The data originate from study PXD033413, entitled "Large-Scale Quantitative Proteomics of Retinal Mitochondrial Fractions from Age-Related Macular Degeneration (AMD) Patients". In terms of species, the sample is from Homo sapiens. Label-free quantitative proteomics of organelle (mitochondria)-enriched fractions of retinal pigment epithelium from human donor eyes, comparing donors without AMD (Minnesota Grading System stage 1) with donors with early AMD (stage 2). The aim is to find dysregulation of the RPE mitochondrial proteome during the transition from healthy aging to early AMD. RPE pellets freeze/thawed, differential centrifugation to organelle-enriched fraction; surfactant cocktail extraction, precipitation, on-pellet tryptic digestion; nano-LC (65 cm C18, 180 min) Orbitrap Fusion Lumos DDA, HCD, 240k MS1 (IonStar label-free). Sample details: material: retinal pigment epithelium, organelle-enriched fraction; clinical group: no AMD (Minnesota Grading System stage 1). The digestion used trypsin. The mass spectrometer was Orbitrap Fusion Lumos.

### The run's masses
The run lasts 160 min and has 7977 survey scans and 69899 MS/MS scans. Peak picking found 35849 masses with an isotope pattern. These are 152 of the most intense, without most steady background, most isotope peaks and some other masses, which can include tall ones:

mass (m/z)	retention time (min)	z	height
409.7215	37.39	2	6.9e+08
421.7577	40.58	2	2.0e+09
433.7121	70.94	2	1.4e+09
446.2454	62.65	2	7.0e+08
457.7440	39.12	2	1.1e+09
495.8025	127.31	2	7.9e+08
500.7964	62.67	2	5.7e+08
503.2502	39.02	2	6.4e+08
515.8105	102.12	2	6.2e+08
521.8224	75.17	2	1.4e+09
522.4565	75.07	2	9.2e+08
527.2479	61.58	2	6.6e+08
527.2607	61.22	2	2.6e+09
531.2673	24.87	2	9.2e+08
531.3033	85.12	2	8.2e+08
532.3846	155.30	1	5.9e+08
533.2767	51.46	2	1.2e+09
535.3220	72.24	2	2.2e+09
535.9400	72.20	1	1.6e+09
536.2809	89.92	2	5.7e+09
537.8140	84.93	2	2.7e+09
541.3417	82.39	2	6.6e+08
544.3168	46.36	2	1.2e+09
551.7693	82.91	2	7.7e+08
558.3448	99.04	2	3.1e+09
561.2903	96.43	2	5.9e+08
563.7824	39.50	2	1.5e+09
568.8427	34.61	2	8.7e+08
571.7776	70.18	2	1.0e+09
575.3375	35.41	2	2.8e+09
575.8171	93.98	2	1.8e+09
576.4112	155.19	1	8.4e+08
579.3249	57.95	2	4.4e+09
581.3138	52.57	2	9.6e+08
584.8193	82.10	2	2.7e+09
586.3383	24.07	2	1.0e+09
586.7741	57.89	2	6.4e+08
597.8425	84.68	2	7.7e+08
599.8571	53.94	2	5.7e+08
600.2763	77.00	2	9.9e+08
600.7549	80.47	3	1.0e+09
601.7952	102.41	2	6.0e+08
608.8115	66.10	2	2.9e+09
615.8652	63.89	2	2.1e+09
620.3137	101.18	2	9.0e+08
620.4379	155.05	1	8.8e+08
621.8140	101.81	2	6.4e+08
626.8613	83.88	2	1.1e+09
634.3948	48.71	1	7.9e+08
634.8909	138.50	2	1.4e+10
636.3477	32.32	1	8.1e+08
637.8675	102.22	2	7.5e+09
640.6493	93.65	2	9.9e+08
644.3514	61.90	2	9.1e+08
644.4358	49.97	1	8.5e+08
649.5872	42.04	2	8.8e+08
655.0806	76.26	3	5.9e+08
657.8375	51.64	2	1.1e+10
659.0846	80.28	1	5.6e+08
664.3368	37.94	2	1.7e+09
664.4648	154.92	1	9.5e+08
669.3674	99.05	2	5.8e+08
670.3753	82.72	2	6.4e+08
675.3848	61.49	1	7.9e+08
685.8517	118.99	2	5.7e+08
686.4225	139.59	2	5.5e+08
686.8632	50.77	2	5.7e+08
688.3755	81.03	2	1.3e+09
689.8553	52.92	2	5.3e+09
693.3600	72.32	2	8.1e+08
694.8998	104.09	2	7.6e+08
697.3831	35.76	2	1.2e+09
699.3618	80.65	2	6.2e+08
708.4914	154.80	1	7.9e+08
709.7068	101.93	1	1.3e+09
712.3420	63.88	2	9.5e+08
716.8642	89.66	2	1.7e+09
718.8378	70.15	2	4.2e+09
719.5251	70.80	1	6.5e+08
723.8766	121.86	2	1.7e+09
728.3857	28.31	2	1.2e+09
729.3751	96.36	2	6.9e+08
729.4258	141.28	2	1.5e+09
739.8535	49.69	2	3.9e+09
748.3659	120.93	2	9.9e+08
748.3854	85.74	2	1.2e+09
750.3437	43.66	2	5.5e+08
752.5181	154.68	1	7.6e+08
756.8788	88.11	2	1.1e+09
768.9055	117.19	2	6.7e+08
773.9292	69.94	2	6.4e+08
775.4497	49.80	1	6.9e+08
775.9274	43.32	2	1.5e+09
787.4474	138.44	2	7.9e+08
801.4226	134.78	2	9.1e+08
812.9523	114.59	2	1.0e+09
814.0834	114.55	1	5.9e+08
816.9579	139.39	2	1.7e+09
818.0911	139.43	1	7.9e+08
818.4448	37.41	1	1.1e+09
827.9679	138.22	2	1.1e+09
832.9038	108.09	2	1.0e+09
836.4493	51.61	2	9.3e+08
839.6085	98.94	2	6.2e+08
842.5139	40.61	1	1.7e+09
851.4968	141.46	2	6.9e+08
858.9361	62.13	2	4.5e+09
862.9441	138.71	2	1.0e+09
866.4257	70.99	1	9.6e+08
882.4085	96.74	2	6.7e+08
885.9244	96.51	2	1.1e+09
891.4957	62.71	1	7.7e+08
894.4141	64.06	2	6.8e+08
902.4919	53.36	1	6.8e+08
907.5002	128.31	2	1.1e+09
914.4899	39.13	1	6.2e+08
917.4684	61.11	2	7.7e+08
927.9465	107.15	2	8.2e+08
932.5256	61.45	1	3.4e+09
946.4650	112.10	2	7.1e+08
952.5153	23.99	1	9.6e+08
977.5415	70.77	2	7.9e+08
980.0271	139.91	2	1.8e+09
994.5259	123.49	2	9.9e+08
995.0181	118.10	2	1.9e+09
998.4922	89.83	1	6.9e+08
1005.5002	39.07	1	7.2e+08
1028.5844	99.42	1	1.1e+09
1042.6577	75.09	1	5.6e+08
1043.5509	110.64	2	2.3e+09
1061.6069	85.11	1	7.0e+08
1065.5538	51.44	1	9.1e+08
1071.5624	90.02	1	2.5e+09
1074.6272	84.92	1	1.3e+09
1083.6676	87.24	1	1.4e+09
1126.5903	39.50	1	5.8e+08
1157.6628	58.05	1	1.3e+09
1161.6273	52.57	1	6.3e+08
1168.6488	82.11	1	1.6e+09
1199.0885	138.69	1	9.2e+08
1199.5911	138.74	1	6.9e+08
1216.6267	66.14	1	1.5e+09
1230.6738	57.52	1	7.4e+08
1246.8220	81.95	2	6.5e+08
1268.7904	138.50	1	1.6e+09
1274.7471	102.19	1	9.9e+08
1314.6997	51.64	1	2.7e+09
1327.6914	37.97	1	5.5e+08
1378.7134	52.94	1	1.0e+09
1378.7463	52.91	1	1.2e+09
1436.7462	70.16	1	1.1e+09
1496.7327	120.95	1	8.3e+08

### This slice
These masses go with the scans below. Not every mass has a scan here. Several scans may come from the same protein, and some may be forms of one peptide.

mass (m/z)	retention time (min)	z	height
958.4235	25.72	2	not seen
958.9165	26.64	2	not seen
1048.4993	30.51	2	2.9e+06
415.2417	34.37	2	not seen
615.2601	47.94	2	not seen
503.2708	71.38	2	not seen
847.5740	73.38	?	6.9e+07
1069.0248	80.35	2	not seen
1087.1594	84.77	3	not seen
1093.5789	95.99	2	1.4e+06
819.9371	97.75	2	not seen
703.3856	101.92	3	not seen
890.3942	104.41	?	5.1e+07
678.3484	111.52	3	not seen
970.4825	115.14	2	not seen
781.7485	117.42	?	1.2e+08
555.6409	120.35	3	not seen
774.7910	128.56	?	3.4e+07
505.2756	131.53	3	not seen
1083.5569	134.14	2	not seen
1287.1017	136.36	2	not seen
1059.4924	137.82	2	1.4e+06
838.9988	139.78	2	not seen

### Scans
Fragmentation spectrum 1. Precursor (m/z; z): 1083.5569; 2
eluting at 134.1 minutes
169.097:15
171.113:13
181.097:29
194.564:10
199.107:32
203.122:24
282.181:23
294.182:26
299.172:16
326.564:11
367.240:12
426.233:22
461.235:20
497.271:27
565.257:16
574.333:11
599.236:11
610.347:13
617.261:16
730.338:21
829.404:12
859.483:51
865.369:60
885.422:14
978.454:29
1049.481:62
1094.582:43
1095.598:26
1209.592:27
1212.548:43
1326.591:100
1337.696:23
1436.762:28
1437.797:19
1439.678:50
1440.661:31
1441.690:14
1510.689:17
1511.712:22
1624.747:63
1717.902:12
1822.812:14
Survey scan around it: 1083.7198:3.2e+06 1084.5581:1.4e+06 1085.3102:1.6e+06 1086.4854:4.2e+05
First choice: EGFDPAIVKDPLFYLDAQK
Posterior probability: 0.90
Source protein: Long-chain fatty acid transport protein 4 (SLC27A4, Q6P1M0)
Assignments: 282.181 is internal-PAI | 461.235 is y(4) | 599.236 is b(6)-18 | 617.261 is b(6) | 730.338 is b(7) | 829.404 is b(8) | 859.483 is y(15)(2+) | 1094.582 is y(9) | 1209.592 is y(10) | 1337.696 is y(11) | 1436.762 is y(12)
Looks chimeric with: MVPTINAINYALGNEMVC(+57.02)R, 2+, precursor 1083.53. Ions: 565.257 is y(4) | 1049.481 is y(9) | 1212.548 is y(10) | 1326.591 is y(11) | 1439.678 is y(12) | 1624.747 is y(14)

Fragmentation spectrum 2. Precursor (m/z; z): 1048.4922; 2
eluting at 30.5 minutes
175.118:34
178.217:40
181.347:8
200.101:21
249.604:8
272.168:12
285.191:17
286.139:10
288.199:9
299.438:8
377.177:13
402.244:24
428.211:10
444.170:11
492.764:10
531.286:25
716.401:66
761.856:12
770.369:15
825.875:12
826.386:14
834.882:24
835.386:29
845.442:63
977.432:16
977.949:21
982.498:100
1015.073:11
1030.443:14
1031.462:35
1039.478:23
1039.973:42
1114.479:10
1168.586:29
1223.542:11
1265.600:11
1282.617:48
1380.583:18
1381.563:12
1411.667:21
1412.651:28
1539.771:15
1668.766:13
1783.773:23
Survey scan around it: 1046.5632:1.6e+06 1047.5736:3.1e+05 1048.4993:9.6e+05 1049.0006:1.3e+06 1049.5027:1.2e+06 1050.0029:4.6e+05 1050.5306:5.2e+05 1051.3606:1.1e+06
First choice: AAGIDEQENWHEGKENIR
Posterior probability: 0.99
Source protein: Cytosol aminopeptidase (LAP3, P28838)
Assignments: 175.118 is y(1) | 200.101 is b(3) | 286.139 is internal-GID | 288.199 is y(2) | 402.244 is y(3) | 428.211 is b(5) | 531.286 is y(4) | 716.401 is y(6) | 761.856 is y(12)-17(2+) | 770.369 is y(12)(2+) | 825.875 is y(13)-18(2+) | 826.386 is y(13)-17(2+) | 834.882 is y(13)(2+) | 835.386 is y(13)(2+) M+1 | 845.442 is y(7) | 977.432 is y(16)(2+) | 982.498 is y(8) | 1039.478 is p-18(2+) | 1039.973 is p-17(2+) | 1114.479 is b(10) | 1168.586 is y(9) | 1265.600 is y(10)-17 | 1282.617 is y(10) | 1380.583 is b(12) | 1411.667 is y(11) | 1668.766 is y(13) | 1783.773 is y(14)

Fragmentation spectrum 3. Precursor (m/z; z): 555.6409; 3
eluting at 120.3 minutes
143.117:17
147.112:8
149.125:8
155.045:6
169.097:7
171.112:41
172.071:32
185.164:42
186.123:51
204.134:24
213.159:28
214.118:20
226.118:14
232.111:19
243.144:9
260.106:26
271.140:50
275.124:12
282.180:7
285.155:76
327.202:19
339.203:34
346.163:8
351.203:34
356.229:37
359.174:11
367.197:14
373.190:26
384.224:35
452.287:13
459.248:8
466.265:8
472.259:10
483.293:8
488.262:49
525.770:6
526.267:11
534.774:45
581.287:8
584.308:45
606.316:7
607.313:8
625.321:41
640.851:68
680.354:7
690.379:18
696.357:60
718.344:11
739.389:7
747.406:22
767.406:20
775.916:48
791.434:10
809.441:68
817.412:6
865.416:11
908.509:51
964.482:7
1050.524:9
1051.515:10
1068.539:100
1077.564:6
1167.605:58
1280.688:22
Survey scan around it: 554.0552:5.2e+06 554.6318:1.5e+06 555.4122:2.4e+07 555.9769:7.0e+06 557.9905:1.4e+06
First choice: GLTIVGSVLEGTYLDK
Posterior probability: 0.75
Other possibilities: GLTIVGSVELGTYLDK (0.05)
These differ by one swap of neighbours.
Source protein: Solute carrier family 12 member 7 (SLC12A7, Q9Y666), if the peptide is right
Assignments (first sequence): 143.117 is a(2) | 147.112 is y(1) | 171.112 is b(2) | 640.851 is y(12)(2+) | 696.357 is y(6) | 739.389 is y(14)-17(2+) | 1280.688 is y(12)

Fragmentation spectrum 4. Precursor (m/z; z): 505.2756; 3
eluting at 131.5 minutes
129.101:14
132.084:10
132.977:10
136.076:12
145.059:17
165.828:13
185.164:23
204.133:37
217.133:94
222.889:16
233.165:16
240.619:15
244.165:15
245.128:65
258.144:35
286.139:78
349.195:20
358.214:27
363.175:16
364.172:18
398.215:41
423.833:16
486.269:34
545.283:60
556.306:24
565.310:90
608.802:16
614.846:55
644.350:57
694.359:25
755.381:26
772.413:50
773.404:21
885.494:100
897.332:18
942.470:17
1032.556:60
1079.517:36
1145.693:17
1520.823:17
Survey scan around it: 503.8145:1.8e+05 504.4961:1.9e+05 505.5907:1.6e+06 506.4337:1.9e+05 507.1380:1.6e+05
First choice: DGIVPFLQVFGHGK
Posterior probability: 0.99
Source protein: Solute carrier family 12 member 7 (SLC12A7, Q9Y666) (or a close relative)
Assignments: 129.101 is y(1)-18 | 145.059 is a(2) | 204.133 is y(2) | 217.133 is internal-PF-28 | 245.128 is internal-PF | 258.144 is a(3) | 286.139 is b(3) | 358.214 is internal-PFL | 398.215 is y(4) | 486.269 is internal-PFLQ | 545.283 is y(5) | 565.310 is y(10)(2+) | 614.846 is y(11)(2+) | 644.350 is y(6) | 755.381 is y(7)-17 | 772.413 is y(7) | 885.494 is y(8) | 1032.556 is y(9)

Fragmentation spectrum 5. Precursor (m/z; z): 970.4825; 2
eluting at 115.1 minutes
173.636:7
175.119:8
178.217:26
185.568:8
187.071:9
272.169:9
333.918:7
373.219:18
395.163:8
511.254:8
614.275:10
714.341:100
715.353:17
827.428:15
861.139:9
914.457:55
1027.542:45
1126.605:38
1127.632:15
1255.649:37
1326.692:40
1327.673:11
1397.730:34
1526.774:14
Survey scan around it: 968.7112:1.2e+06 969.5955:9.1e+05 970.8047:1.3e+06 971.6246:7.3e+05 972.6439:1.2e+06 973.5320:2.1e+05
First choice: GGLGEEAAEVLSIPEDTPR
Posterior probability: 0.99
Source protein: Receptor-type tyrosine-protein phosphatase S (PTPRS, Q13332)
Assignments: 175.119 is y(1) | 187.071 is internal-GE | 272.169 is y(2) | 373.219 is y(3) | 614.275 is b(7) | 714.341 is y(6) | 827.428 is y(7) | 914.457 is y(8) | 1027.542 is y(9) | 1126.605 is y(10) | 1255.649 is y(11) | 1326.692 is y(12) | 1397.730 is y(13) | 1526.774 is y(14)

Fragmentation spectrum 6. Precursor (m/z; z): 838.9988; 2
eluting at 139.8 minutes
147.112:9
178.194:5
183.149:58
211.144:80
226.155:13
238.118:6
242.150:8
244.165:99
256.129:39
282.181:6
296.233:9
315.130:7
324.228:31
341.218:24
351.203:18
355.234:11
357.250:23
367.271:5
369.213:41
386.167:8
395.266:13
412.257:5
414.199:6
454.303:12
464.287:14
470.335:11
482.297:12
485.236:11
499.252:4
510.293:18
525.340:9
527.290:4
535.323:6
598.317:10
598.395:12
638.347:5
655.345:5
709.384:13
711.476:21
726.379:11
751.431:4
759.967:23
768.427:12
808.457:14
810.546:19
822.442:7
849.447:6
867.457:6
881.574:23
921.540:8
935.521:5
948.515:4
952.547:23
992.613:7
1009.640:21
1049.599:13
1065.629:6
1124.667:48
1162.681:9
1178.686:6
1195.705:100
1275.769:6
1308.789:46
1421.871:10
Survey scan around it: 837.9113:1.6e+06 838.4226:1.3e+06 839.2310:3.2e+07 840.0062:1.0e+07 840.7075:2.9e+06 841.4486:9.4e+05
First choice: SAPLIADQAVLQLLPK
Posterior probability: 0.99
Source protein: Neutral cholesterol ester hydrolase 1 (NCEH1, Q6PIU2)
Assignments: 147.112 is y(1) | 183.149 is internal-PL-28 | 211.144 is internal-PL | 226.155 is y(2)-18 | 238.118 is b(3)-18 | 242.150 is internal-LQ | 244.165 is y(2) | 256.129 is b(3) | 282.181 is internal-APL | 315.130 is internal-ADQ | 324.228 is internal-PLI | 341.218 is a(4) | 351.203 is b(4)-18 | 355.234 is internal-LQL | 357.250 is y(3) | 369.213 is b(4) | 386.167 is internal-ADQA | 395.266 is internal-APLI | 412.257 is internal-QAVL | 414.199 is internal-DQAV | 454.303 is a(5) | 464.287 is b(5)-18 | 470.335 is y(4) | 482.297 is b(5) | 510.293 is internal-PLIAD | 535.323 is b(6)-18 | 598.395 is y(5) | 638.347 is internal-PLIADQ | 711.476 is y(6) | 759.967 is y(14)(2+) | 810.546 is y(7) | 849.447 is b(9)-18 | 867.457 is b(9) | 881.574 is y(8) | 948.515 is b(10)-18 | 992.613 is y(9)-17 | 1009.640 is y(9) | 1124.667 is y(10) | 1178.686 is y(11)-17 | 1195.705 is y(11) | 1308.789 is y(12) | 1421.871 is y(13)

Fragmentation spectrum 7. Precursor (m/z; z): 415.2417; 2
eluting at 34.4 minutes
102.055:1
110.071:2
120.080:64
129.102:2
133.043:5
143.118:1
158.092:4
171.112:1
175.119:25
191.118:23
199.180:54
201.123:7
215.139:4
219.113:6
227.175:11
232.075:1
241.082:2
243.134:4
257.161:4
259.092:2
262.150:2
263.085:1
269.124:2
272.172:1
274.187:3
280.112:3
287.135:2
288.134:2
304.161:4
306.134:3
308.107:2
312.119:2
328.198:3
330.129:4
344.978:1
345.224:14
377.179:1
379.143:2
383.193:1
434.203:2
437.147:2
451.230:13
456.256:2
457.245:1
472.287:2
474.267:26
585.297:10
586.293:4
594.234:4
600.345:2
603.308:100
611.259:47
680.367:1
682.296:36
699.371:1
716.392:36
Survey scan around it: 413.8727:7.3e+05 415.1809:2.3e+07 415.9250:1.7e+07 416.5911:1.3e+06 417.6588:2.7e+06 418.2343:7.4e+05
First choice: LLEEAVR
Posterior probability: 0.99
Source protein: Lipolysis-stimulated lipoprotein receptor (LSR, Q86X29) (or a close relative)
Assignments: 102.055 is Imm-E | 143.118 is internal-AV-28 | 158.092 is y(1)-17 | 171.112 is internal-AV | 175.119 is y(1) | 199.180 is a(2) | 215.139 is internal-LE-28 | 227.175 is b(2) | 241.082 is internal-EE-18 | 243.134 is internal-LE | 257.161 is y(2)-17 | 259.092 is internal-EE | 274.187 is y(2) | 312.119 is internal-EEA-18 | 328.198 is y(3)-17 | 330.129 is internal-EEA | 345.224 is y(3) | 456.256 is y(4)-18 | 457.245 is y(4)-17 | 474.267 is y(4) | 585.297 is y(5)-18 | 603.308 is y(5) | 699.371 is y(6)-17 | 716.392 is y(6)

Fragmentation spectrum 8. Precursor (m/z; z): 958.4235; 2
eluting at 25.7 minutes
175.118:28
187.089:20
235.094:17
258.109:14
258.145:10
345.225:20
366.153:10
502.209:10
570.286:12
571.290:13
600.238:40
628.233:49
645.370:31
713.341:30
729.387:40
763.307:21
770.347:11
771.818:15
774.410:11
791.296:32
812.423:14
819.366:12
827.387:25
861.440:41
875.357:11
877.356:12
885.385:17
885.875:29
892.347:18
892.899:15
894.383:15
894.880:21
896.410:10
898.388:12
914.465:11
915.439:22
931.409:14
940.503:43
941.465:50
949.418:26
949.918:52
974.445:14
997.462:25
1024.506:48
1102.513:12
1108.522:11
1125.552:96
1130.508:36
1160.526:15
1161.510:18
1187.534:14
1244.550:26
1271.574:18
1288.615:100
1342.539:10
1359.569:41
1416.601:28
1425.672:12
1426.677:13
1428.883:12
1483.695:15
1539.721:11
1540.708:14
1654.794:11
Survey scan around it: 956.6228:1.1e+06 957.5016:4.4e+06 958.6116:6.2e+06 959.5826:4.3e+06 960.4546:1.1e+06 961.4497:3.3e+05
First choice: MMNGGHYTYSENRVEK
Posterior probability: 0.99
Source protein: Parkinson disease protein 7 (PARK7, Q99497)
Assignments: 235.094 is a(2) | 258.145 is y(2)-18 | 366.153 is internal-NGGH | 600.238 is a(6) | 628.233 is b(6) | 645.370 is y(5) | 713.341 is y(11)(2+) | 763.307 is a(7) | 774.410 is y(6) | 791.296 is b(7) | 827.387 is y(14)(2+) | 861.440 is y(7) | 892.347 is b(8) | 892.899 is y(15)(2+) | 949.418 is p-18(2+) | 949.918 is p-17(2+) | 1024.506 is y(8) | 1108.522 is y(9)-17 | 1125.552 is y(9) | 1288.615 is y(10) | 1425.672 is y(11) | 1426.677 is y(11) M+1 | 1539.721 is y(13)

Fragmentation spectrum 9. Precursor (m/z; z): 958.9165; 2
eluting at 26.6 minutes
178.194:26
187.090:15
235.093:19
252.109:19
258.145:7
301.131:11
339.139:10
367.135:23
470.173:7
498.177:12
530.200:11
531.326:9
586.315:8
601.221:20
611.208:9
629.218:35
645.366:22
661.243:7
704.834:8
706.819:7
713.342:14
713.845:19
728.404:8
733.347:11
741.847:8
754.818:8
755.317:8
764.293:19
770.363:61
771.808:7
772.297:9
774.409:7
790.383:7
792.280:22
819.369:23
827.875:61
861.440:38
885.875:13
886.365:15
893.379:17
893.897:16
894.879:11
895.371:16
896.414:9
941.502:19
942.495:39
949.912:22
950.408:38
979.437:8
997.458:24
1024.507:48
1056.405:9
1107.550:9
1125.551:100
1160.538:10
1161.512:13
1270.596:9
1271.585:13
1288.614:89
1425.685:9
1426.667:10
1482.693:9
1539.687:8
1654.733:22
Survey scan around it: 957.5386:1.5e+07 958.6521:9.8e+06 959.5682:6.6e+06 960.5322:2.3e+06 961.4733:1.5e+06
Compared with scan 8, this peptide measures about 0.99 Da heavier. Recurring here: that scan's y(5), y(6), y(7), y(8), y(9), y(10), y(11) and y(11)(2+). Shifted by that mass, divided by the ion's charge: scan 8's b(6) to 629.218, b(7) to 792.280, y(14)(2+) to 827.875.
First choice: MMN(+0.98)GGHYTYSENRVEK
Posterior probability: 0.99
Source protein: Parkinson disease protein 7 (PARK7, Q99497)
Assignments: 235.093 is a(2) | 252.109 is internal-GGH | 258.145 is y(2)-18 | 301.131 is internal-HY | 367.135 is internal-N(+0.98)GGH | 531.326 is y(4) | 601.221 is a(6) | 611.208 is b(6)-18 | 629.218 is b(6) | 645.366 is y(5) | 704.834 is y(11)-17(2+) | 713.342 is y(11)(2+) | 713.845 is y(11)(2+) M+1 | 733.347 is y(12)-17(2+) | 741.847 is y(12)(2+) | 770.363 is y(13)(2+) | 771.808 is b(13)(2+) | 774.409 is y(6) | 792.280 is b(7) | 819.369 is y(14)-17(2+) | 827.875 is y(14)(2+) | 861.440 is y(7) | 885.875 is b(15)(2+) | 949.912 is p-18(2+) | 950.408 is p-17(2+) | 1024.507 is y(8) | 1056.405 is b(9) | 1107.550 is y(9)-18 | 1125.551 is y(9) | 1270.596 is y(10)-18 | 1271.585 is y(10)-17 | 1288.614 is y(10) | 1425.685 is y(11) | 1482.693 is y(12) | 1654.733 is y(14)

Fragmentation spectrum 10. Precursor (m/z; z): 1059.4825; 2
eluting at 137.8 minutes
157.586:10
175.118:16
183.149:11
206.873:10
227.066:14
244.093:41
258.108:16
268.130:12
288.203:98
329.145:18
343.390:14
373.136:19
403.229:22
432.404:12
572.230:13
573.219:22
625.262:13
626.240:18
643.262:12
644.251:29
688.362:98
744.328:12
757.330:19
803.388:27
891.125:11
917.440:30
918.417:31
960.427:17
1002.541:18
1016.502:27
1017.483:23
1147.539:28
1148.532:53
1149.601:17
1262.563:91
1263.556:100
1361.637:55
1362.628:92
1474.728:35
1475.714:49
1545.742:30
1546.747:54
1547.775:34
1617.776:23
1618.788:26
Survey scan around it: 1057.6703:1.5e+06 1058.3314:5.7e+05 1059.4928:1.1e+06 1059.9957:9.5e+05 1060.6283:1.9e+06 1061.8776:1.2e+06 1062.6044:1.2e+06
First choice: DQQEAALVDMVN(+0.98)DGVEDLR
Posterior probability: 0.60
Other possibilities: DQQ(+0.98)EAALVDMVNDGVEDLR (0.35)
The peaks do not settle the modification site.
Source protein: Glutathione S-transferase P (GSTP1, P09211)
Assignments (first sequence): 175.118 is y(1) | 227.066 is b(2)-17 | 244.093 is b(2) | 258.108 is internal-QE | 288.203 is y(2) | 329.145 is internal-QEA | 403.229 is y(3) | 572.230 is b(5) | 625.262 is b(6)-18 | 626.240 is b(6)-17 | 643.262 is b(6) | 688.362 is y(6) | 803.388 is y(7) | 918.417 is y(8) | 1017.483 is y(9) | 1148.532 is y(10) | 1263.556 is y(11) | 1362.628 is y(12) | 1475.714 is y(13) | 1546.747 is y(14) | 1617.776 is y(15) | 1618.788 is y(15) M+1

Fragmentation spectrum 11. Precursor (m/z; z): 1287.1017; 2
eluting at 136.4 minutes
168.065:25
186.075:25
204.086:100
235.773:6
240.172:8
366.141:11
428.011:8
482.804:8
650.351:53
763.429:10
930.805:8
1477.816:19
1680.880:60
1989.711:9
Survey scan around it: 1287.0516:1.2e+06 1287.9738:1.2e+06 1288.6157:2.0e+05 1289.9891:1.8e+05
First choice: no reliable match

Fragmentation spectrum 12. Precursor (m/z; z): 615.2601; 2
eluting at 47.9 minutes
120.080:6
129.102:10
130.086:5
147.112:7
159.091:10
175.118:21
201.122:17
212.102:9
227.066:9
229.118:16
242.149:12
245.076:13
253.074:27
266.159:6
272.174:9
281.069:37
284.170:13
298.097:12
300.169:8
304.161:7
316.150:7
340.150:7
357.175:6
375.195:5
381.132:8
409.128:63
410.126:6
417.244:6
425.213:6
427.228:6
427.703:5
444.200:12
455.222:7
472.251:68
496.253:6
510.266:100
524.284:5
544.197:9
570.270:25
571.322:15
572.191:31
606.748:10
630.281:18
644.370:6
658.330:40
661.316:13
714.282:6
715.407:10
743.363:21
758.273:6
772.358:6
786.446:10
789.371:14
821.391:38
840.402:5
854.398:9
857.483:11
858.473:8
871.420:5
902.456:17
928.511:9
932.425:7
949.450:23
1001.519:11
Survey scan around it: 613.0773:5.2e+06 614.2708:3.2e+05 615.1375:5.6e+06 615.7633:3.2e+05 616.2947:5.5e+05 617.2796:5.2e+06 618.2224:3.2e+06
First choice: C(+39.99)HQYWPAER
Posterior probability: 0.75
Source protein: Receptor-type tyrosine-protein phosphatase S (PTPRS, Q13332) (or a close relative), if the peptide is right
Assignments: 159.091 is Imm-W | 175.118 is y(1) | 253.074 is a(2) | 281.069 is b(2) | 304.161 is y(2) | 375.195 is y(3) | 381.132 is a(3) | 409.128 is b(3) | 455.222 is y(4)-17 | 472.251 is y(4) | 544.197 is a(4) | 572.191 is b(4) | 606.748 is p-17(2+) | 658.330 is y(5) | 758.273 is b(5) | 821.391 is y(6) | 932.425 is y(7)-17 | 949.450 is y(7)

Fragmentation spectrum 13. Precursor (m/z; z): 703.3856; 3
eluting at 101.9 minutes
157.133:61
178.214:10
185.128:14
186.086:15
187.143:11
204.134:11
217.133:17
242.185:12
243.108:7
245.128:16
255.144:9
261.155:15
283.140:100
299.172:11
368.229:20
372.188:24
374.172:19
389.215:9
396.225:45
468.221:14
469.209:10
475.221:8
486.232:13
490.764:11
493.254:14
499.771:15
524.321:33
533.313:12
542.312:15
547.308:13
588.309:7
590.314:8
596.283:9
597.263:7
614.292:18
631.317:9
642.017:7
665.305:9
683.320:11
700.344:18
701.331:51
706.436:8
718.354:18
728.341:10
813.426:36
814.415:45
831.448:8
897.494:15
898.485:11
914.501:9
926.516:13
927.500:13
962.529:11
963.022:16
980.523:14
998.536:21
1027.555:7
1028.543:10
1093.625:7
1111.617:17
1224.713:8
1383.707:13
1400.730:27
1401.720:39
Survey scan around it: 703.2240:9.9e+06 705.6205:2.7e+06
First choice: not identified

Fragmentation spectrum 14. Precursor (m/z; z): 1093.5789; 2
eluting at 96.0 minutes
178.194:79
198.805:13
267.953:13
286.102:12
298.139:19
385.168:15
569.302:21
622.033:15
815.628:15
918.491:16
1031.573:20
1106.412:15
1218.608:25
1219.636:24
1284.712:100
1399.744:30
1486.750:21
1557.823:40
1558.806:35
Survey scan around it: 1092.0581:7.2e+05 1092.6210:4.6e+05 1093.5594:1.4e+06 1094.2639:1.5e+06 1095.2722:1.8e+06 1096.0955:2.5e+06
First choice: LLSDTVASDPGVLQEQLATTK
Posterior probability: 0.90
Source protein: Microtubule-actin cross-linking factor 1, isoforms 1/2/3/4/5 (MACF1, Q9UPN3)
Assignments: 918.491 is y(8) | 1031.573 is y(9) | 1284.712 is y(12) | 1399.744 is y(13) | 1557.823 is y(15)

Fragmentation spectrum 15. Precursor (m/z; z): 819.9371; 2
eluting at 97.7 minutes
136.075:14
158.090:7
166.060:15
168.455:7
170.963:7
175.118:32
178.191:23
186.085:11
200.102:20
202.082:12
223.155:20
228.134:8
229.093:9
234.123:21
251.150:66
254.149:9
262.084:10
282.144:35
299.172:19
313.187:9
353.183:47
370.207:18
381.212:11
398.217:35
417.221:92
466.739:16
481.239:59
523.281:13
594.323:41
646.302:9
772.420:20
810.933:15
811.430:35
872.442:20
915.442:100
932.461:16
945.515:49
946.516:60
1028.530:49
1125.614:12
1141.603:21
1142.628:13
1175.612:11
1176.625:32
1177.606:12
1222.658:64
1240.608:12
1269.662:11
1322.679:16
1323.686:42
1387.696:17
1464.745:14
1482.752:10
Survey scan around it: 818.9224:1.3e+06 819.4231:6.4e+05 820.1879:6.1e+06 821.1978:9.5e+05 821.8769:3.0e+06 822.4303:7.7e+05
First choice: (-17.03)-QAVAQILPFRDQNR
Posterior probability: 0.99
Source protein: GDH/6PGL endoplasmic bifunctional protein (H6PD, O95479)
Assignments: 158.090 is y(1)-17 | 175.118 is y(1) | 200.102 is internal-AQ | 254.149 is a(3) | 282.144 is b(3) | 299.172 is internal-VAQ | 313.187 is internal-AQI | 353.183 is b(4) | 370.207 is internal-AVAQ | 417.221 is y(3) | 466.739 is y(7)(2+) | 481.239 is b(5) | 523.281 is y(8)(2+) | 594.323 is b(6) | 810.933 is p-18(2+) | 811.430 is p-17(2+) | 915.442 is y(7)-17 | 932.461 is y(7) | 1028.530 is y(8)-17 | 1141.603 is y(9)-17 | 1222.658 is b(11) | 1269.662 is y(10)-17 | 1464.745 is b(13)

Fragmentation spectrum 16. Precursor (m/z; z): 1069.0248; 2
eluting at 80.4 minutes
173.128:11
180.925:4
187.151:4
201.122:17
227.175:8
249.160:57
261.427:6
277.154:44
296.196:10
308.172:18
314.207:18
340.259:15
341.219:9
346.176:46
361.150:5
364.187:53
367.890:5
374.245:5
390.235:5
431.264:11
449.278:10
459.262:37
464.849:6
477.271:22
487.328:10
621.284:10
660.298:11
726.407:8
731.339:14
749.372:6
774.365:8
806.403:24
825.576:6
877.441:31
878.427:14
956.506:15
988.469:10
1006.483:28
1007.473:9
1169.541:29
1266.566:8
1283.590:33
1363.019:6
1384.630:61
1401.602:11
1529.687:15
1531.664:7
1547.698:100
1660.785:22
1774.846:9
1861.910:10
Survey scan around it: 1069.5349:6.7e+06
First choice: YISLIYTNYEAGKD(-18.01)DYVK
Posterior probability: 0.45
Other possibilities: YISLIYTNYEAGKDD(-18.01)YVK (0.45)
The peaks do not settle the modification site.
Source protein: Glutathione S-transferase P (GSTP1, P09211)
Assignments (first sequence): 173.128 is internal-IS-28 | 201.122 is internal-IS | 227.175 is internal-LI | 249.160 is a(2) | 277.154 is b(2) | 296.196 is internal-ISL-18 | 314.207 is internal-ISL | 346.176 is b(3)-18 | 364.187 is b(3) | 449.278 is a(4) | 459.262 is b(4)-18 | 477.271 is b(4) | 621.284 is y(5) | 806.403 is y(7) | 877.441 is y(8) | 878.427 is y(15)-18(2+) | 988.469 is y(9)-18 | 1006.483 is y(9) | 1169.541 is y(10) | 1266.566 is y(11)-17 | 1283.590 is y(11) | 1384.630 is y(12) | 1529.687 is y(13)-18 | 1547.698 is y(13) | 1660.785 is y(14)

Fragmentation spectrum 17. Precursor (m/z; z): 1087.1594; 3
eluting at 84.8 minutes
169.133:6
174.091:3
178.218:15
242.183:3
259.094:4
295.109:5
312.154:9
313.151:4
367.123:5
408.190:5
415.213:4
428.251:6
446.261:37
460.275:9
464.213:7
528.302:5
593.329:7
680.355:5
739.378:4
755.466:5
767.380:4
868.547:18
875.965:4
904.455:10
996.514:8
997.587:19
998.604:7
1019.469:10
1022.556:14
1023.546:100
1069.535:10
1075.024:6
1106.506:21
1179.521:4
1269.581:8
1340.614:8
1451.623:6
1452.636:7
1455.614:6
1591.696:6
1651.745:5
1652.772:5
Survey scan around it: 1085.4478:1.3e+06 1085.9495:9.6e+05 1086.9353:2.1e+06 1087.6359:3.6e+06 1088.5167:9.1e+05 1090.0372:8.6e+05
First choice: EEGNPVASLGHSEAETPVDAYSN(+0.98)GQAALMGEK
Posterior probability: 0.90
Source protein: Sodium/myo-inositol cotransporter (SLC5A3, P53794)
Assignments: 259.094 is b(2) | 312.154 is internal-PVD | 415.213 is y(8)-18(2+) | 464.213 is y(4) | 904.455 is y(9) | 1019.469 is y(10) | 1106.506 is y(11) | 1269.581 is y(12) | 1340.614 is y(13) | 1455.614 is y(14) | 1591.696 is b(16)-17 | 1651.745 is y(16)

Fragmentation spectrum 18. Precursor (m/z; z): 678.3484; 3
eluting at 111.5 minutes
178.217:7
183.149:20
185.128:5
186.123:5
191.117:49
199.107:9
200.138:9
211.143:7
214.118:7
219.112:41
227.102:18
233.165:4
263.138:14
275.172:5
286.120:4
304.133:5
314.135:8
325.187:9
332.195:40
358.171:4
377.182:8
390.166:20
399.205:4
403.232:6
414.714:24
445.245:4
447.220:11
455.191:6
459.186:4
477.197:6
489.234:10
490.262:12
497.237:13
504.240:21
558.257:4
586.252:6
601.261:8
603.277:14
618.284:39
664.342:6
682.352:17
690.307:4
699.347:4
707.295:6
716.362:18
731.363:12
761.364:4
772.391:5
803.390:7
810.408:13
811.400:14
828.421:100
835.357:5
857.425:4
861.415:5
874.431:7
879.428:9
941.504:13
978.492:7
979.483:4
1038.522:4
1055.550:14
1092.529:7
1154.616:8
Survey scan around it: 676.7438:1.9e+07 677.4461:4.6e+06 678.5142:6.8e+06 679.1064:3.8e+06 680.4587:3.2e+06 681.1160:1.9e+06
First choice: AFLASPEYVNLPINGN(+0.98)GKQ
Posterior probability: 0.90
Source protein: Glutathione S-transferase P (GSTP1, P09211)
Assignments: 183.149 is internal-LP-28 | 185.128 is internal-LA | 186.123 is internal-GK | 191.117 is a(2) | 199.107 is internal-PE-28 | 211.143 is internal-LP | 214.118 is internal-VN | 219.112 is b(2) | 227.102 is internal-PE | 263.138 is internal-YV | 275.172 is y(2) | 314.135 is internal-SPE | 325.187 is internal-NLP | 332.195 is b(3) | 358.171 is internal-GN(+0.98)GK | 377.182 is internal-YVN | 390.166 is internal-PEY | 403.232 is b(4) | 414.714 is y(8)(2+) | 447.220 is y(4) | 477.197 is internal-SPEY | 489.234 is internal-PEYV | 490.262 is b(5) | 497.237 is internal-PINGN(+0.98) | 504.240 is y(5) | 601.261 is y(6)-17 | 603.277 is internal-PEYVN | 618.284 is y(6) | 716.362 is b(7) | 731.363 is y(7) | 772.391 is y(14)(2+) | 811.400 is y(8)-17 | 828.421 is y(8) | 861.415 is b(8)-18 | 879.428 is b(8) | 941.504 is y(9) | 978.492 is b(9) | 1038.522 is y(10)-17 | 1055.550 is y(10) | 1092.529 is b(10) | 1154.616 is y(11)

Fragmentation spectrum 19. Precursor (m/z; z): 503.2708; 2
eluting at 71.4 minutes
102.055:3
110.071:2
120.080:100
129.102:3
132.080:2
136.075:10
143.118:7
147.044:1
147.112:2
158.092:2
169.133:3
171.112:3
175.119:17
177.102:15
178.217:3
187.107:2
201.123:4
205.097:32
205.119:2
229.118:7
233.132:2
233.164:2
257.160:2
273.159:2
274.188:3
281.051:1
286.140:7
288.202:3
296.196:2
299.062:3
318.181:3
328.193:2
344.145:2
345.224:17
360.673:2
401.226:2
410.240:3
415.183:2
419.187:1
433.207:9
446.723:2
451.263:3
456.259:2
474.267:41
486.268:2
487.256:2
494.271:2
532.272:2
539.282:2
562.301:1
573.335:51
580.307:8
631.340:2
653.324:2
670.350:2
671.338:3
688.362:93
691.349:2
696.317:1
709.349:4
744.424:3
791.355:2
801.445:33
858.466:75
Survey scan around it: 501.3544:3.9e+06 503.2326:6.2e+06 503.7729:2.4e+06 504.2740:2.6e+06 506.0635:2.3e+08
First choice: FGLDVEAVR
Posterior probability: 0.99
Source protein: Spermatogenesis-associated protein 20 (SPATA20, Q8TB22)
Assignments: 102.055 is Imm-E | 120.080 is Imm-F | 143.118 is internal-GL-28 | 158.092 is y(1)-17 | 171.112 is internal-GL | 175.119 is y(1) | 177.102 is a(2) | 201.123 is internal-LD-28 | 205.097 is b(2) | 229.118 is internal-LD | 257.160 is y(2)-17 | 274.188 is y(2) | 286.140 is internal-GLD | 318.181 is b(3) | 328.193 is y(3)-17 | 344.145 is internal-DVE | 345.224 is y(3) | 401.226 is y(7)(2+) | 415.183 is internal-DVEA | 433.207 is b(4) | 456.259 is y(4)-18 | 474.267 is y(4) | 494.271 is p-18(2+) | 532.272 is b(5) | 573.335 is y(5) | 670.350 is y(6)-18 | 671.338 is y(6)-17 | 688.362 is y(6) | 801.445 is y(7) | 858.466 is y(8)

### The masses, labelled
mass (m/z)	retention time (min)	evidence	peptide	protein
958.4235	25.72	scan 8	MMNGGHYTYSENRVEK	PARK7
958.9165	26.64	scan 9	MMN(+0.98)GGHYTYSENRVEK	PARK7
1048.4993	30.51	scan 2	AAGIDEQENWHEGKENIR	LAP3
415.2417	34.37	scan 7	LLEEAVR	LSR (or a close relative)
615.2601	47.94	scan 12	C(+39.99)HQYWPAER (uncertain)	PTPRS (or a close relative), if the peptide is right
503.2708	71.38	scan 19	FGLDVEAVR	SPATA20
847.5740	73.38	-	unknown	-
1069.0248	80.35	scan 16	YISLIYTNYEAGKD(-18.01)DYVK (site uncertain)	GSTP1
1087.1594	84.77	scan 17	EEGNPVASLGHSEAETPVDAYSN(+0.98)GQAALMGEK	SLC5A3
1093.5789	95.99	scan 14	LLSDTVASDPGVLQEQLATTK	MACF1
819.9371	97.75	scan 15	(-17.03)-QAVAQILPFRDQNR	H6PD
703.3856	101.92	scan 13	unknown	-
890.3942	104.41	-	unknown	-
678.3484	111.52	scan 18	AFLASPEYVNLPINGN(+0.98)GKQ	GSTP1
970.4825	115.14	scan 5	GGLGEEAAEVLSIPEDTPR	PTPRS
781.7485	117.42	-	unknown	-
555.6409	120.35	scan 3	GLTIVGSVLEGTYLDK (uncertain)	SLC12A7, if the peptide is right
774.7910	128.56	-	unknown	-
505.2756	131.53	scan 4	DGIVPFLQVFGHGK	SLC12A7 (or a close relative)
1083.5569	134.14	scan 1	EGFDPAIVKDPLFYLDAQK	SLC27A4
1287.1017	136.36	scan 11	unknown	-
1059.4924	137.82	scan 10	DQQEAALVDMVN(+0.98)DGVEDLR (site uncertain)	GSTP1
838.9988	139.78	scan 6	SAPLIADQAVLQLLPK	NCEH1

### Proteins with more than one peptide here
- Scans 10, 16 and 18: 3 peptides of Glutathione S-transferase P (GSTP1, P09211). These scans cover residues 83-101, 104-121 and 192-210 of its 210 residues.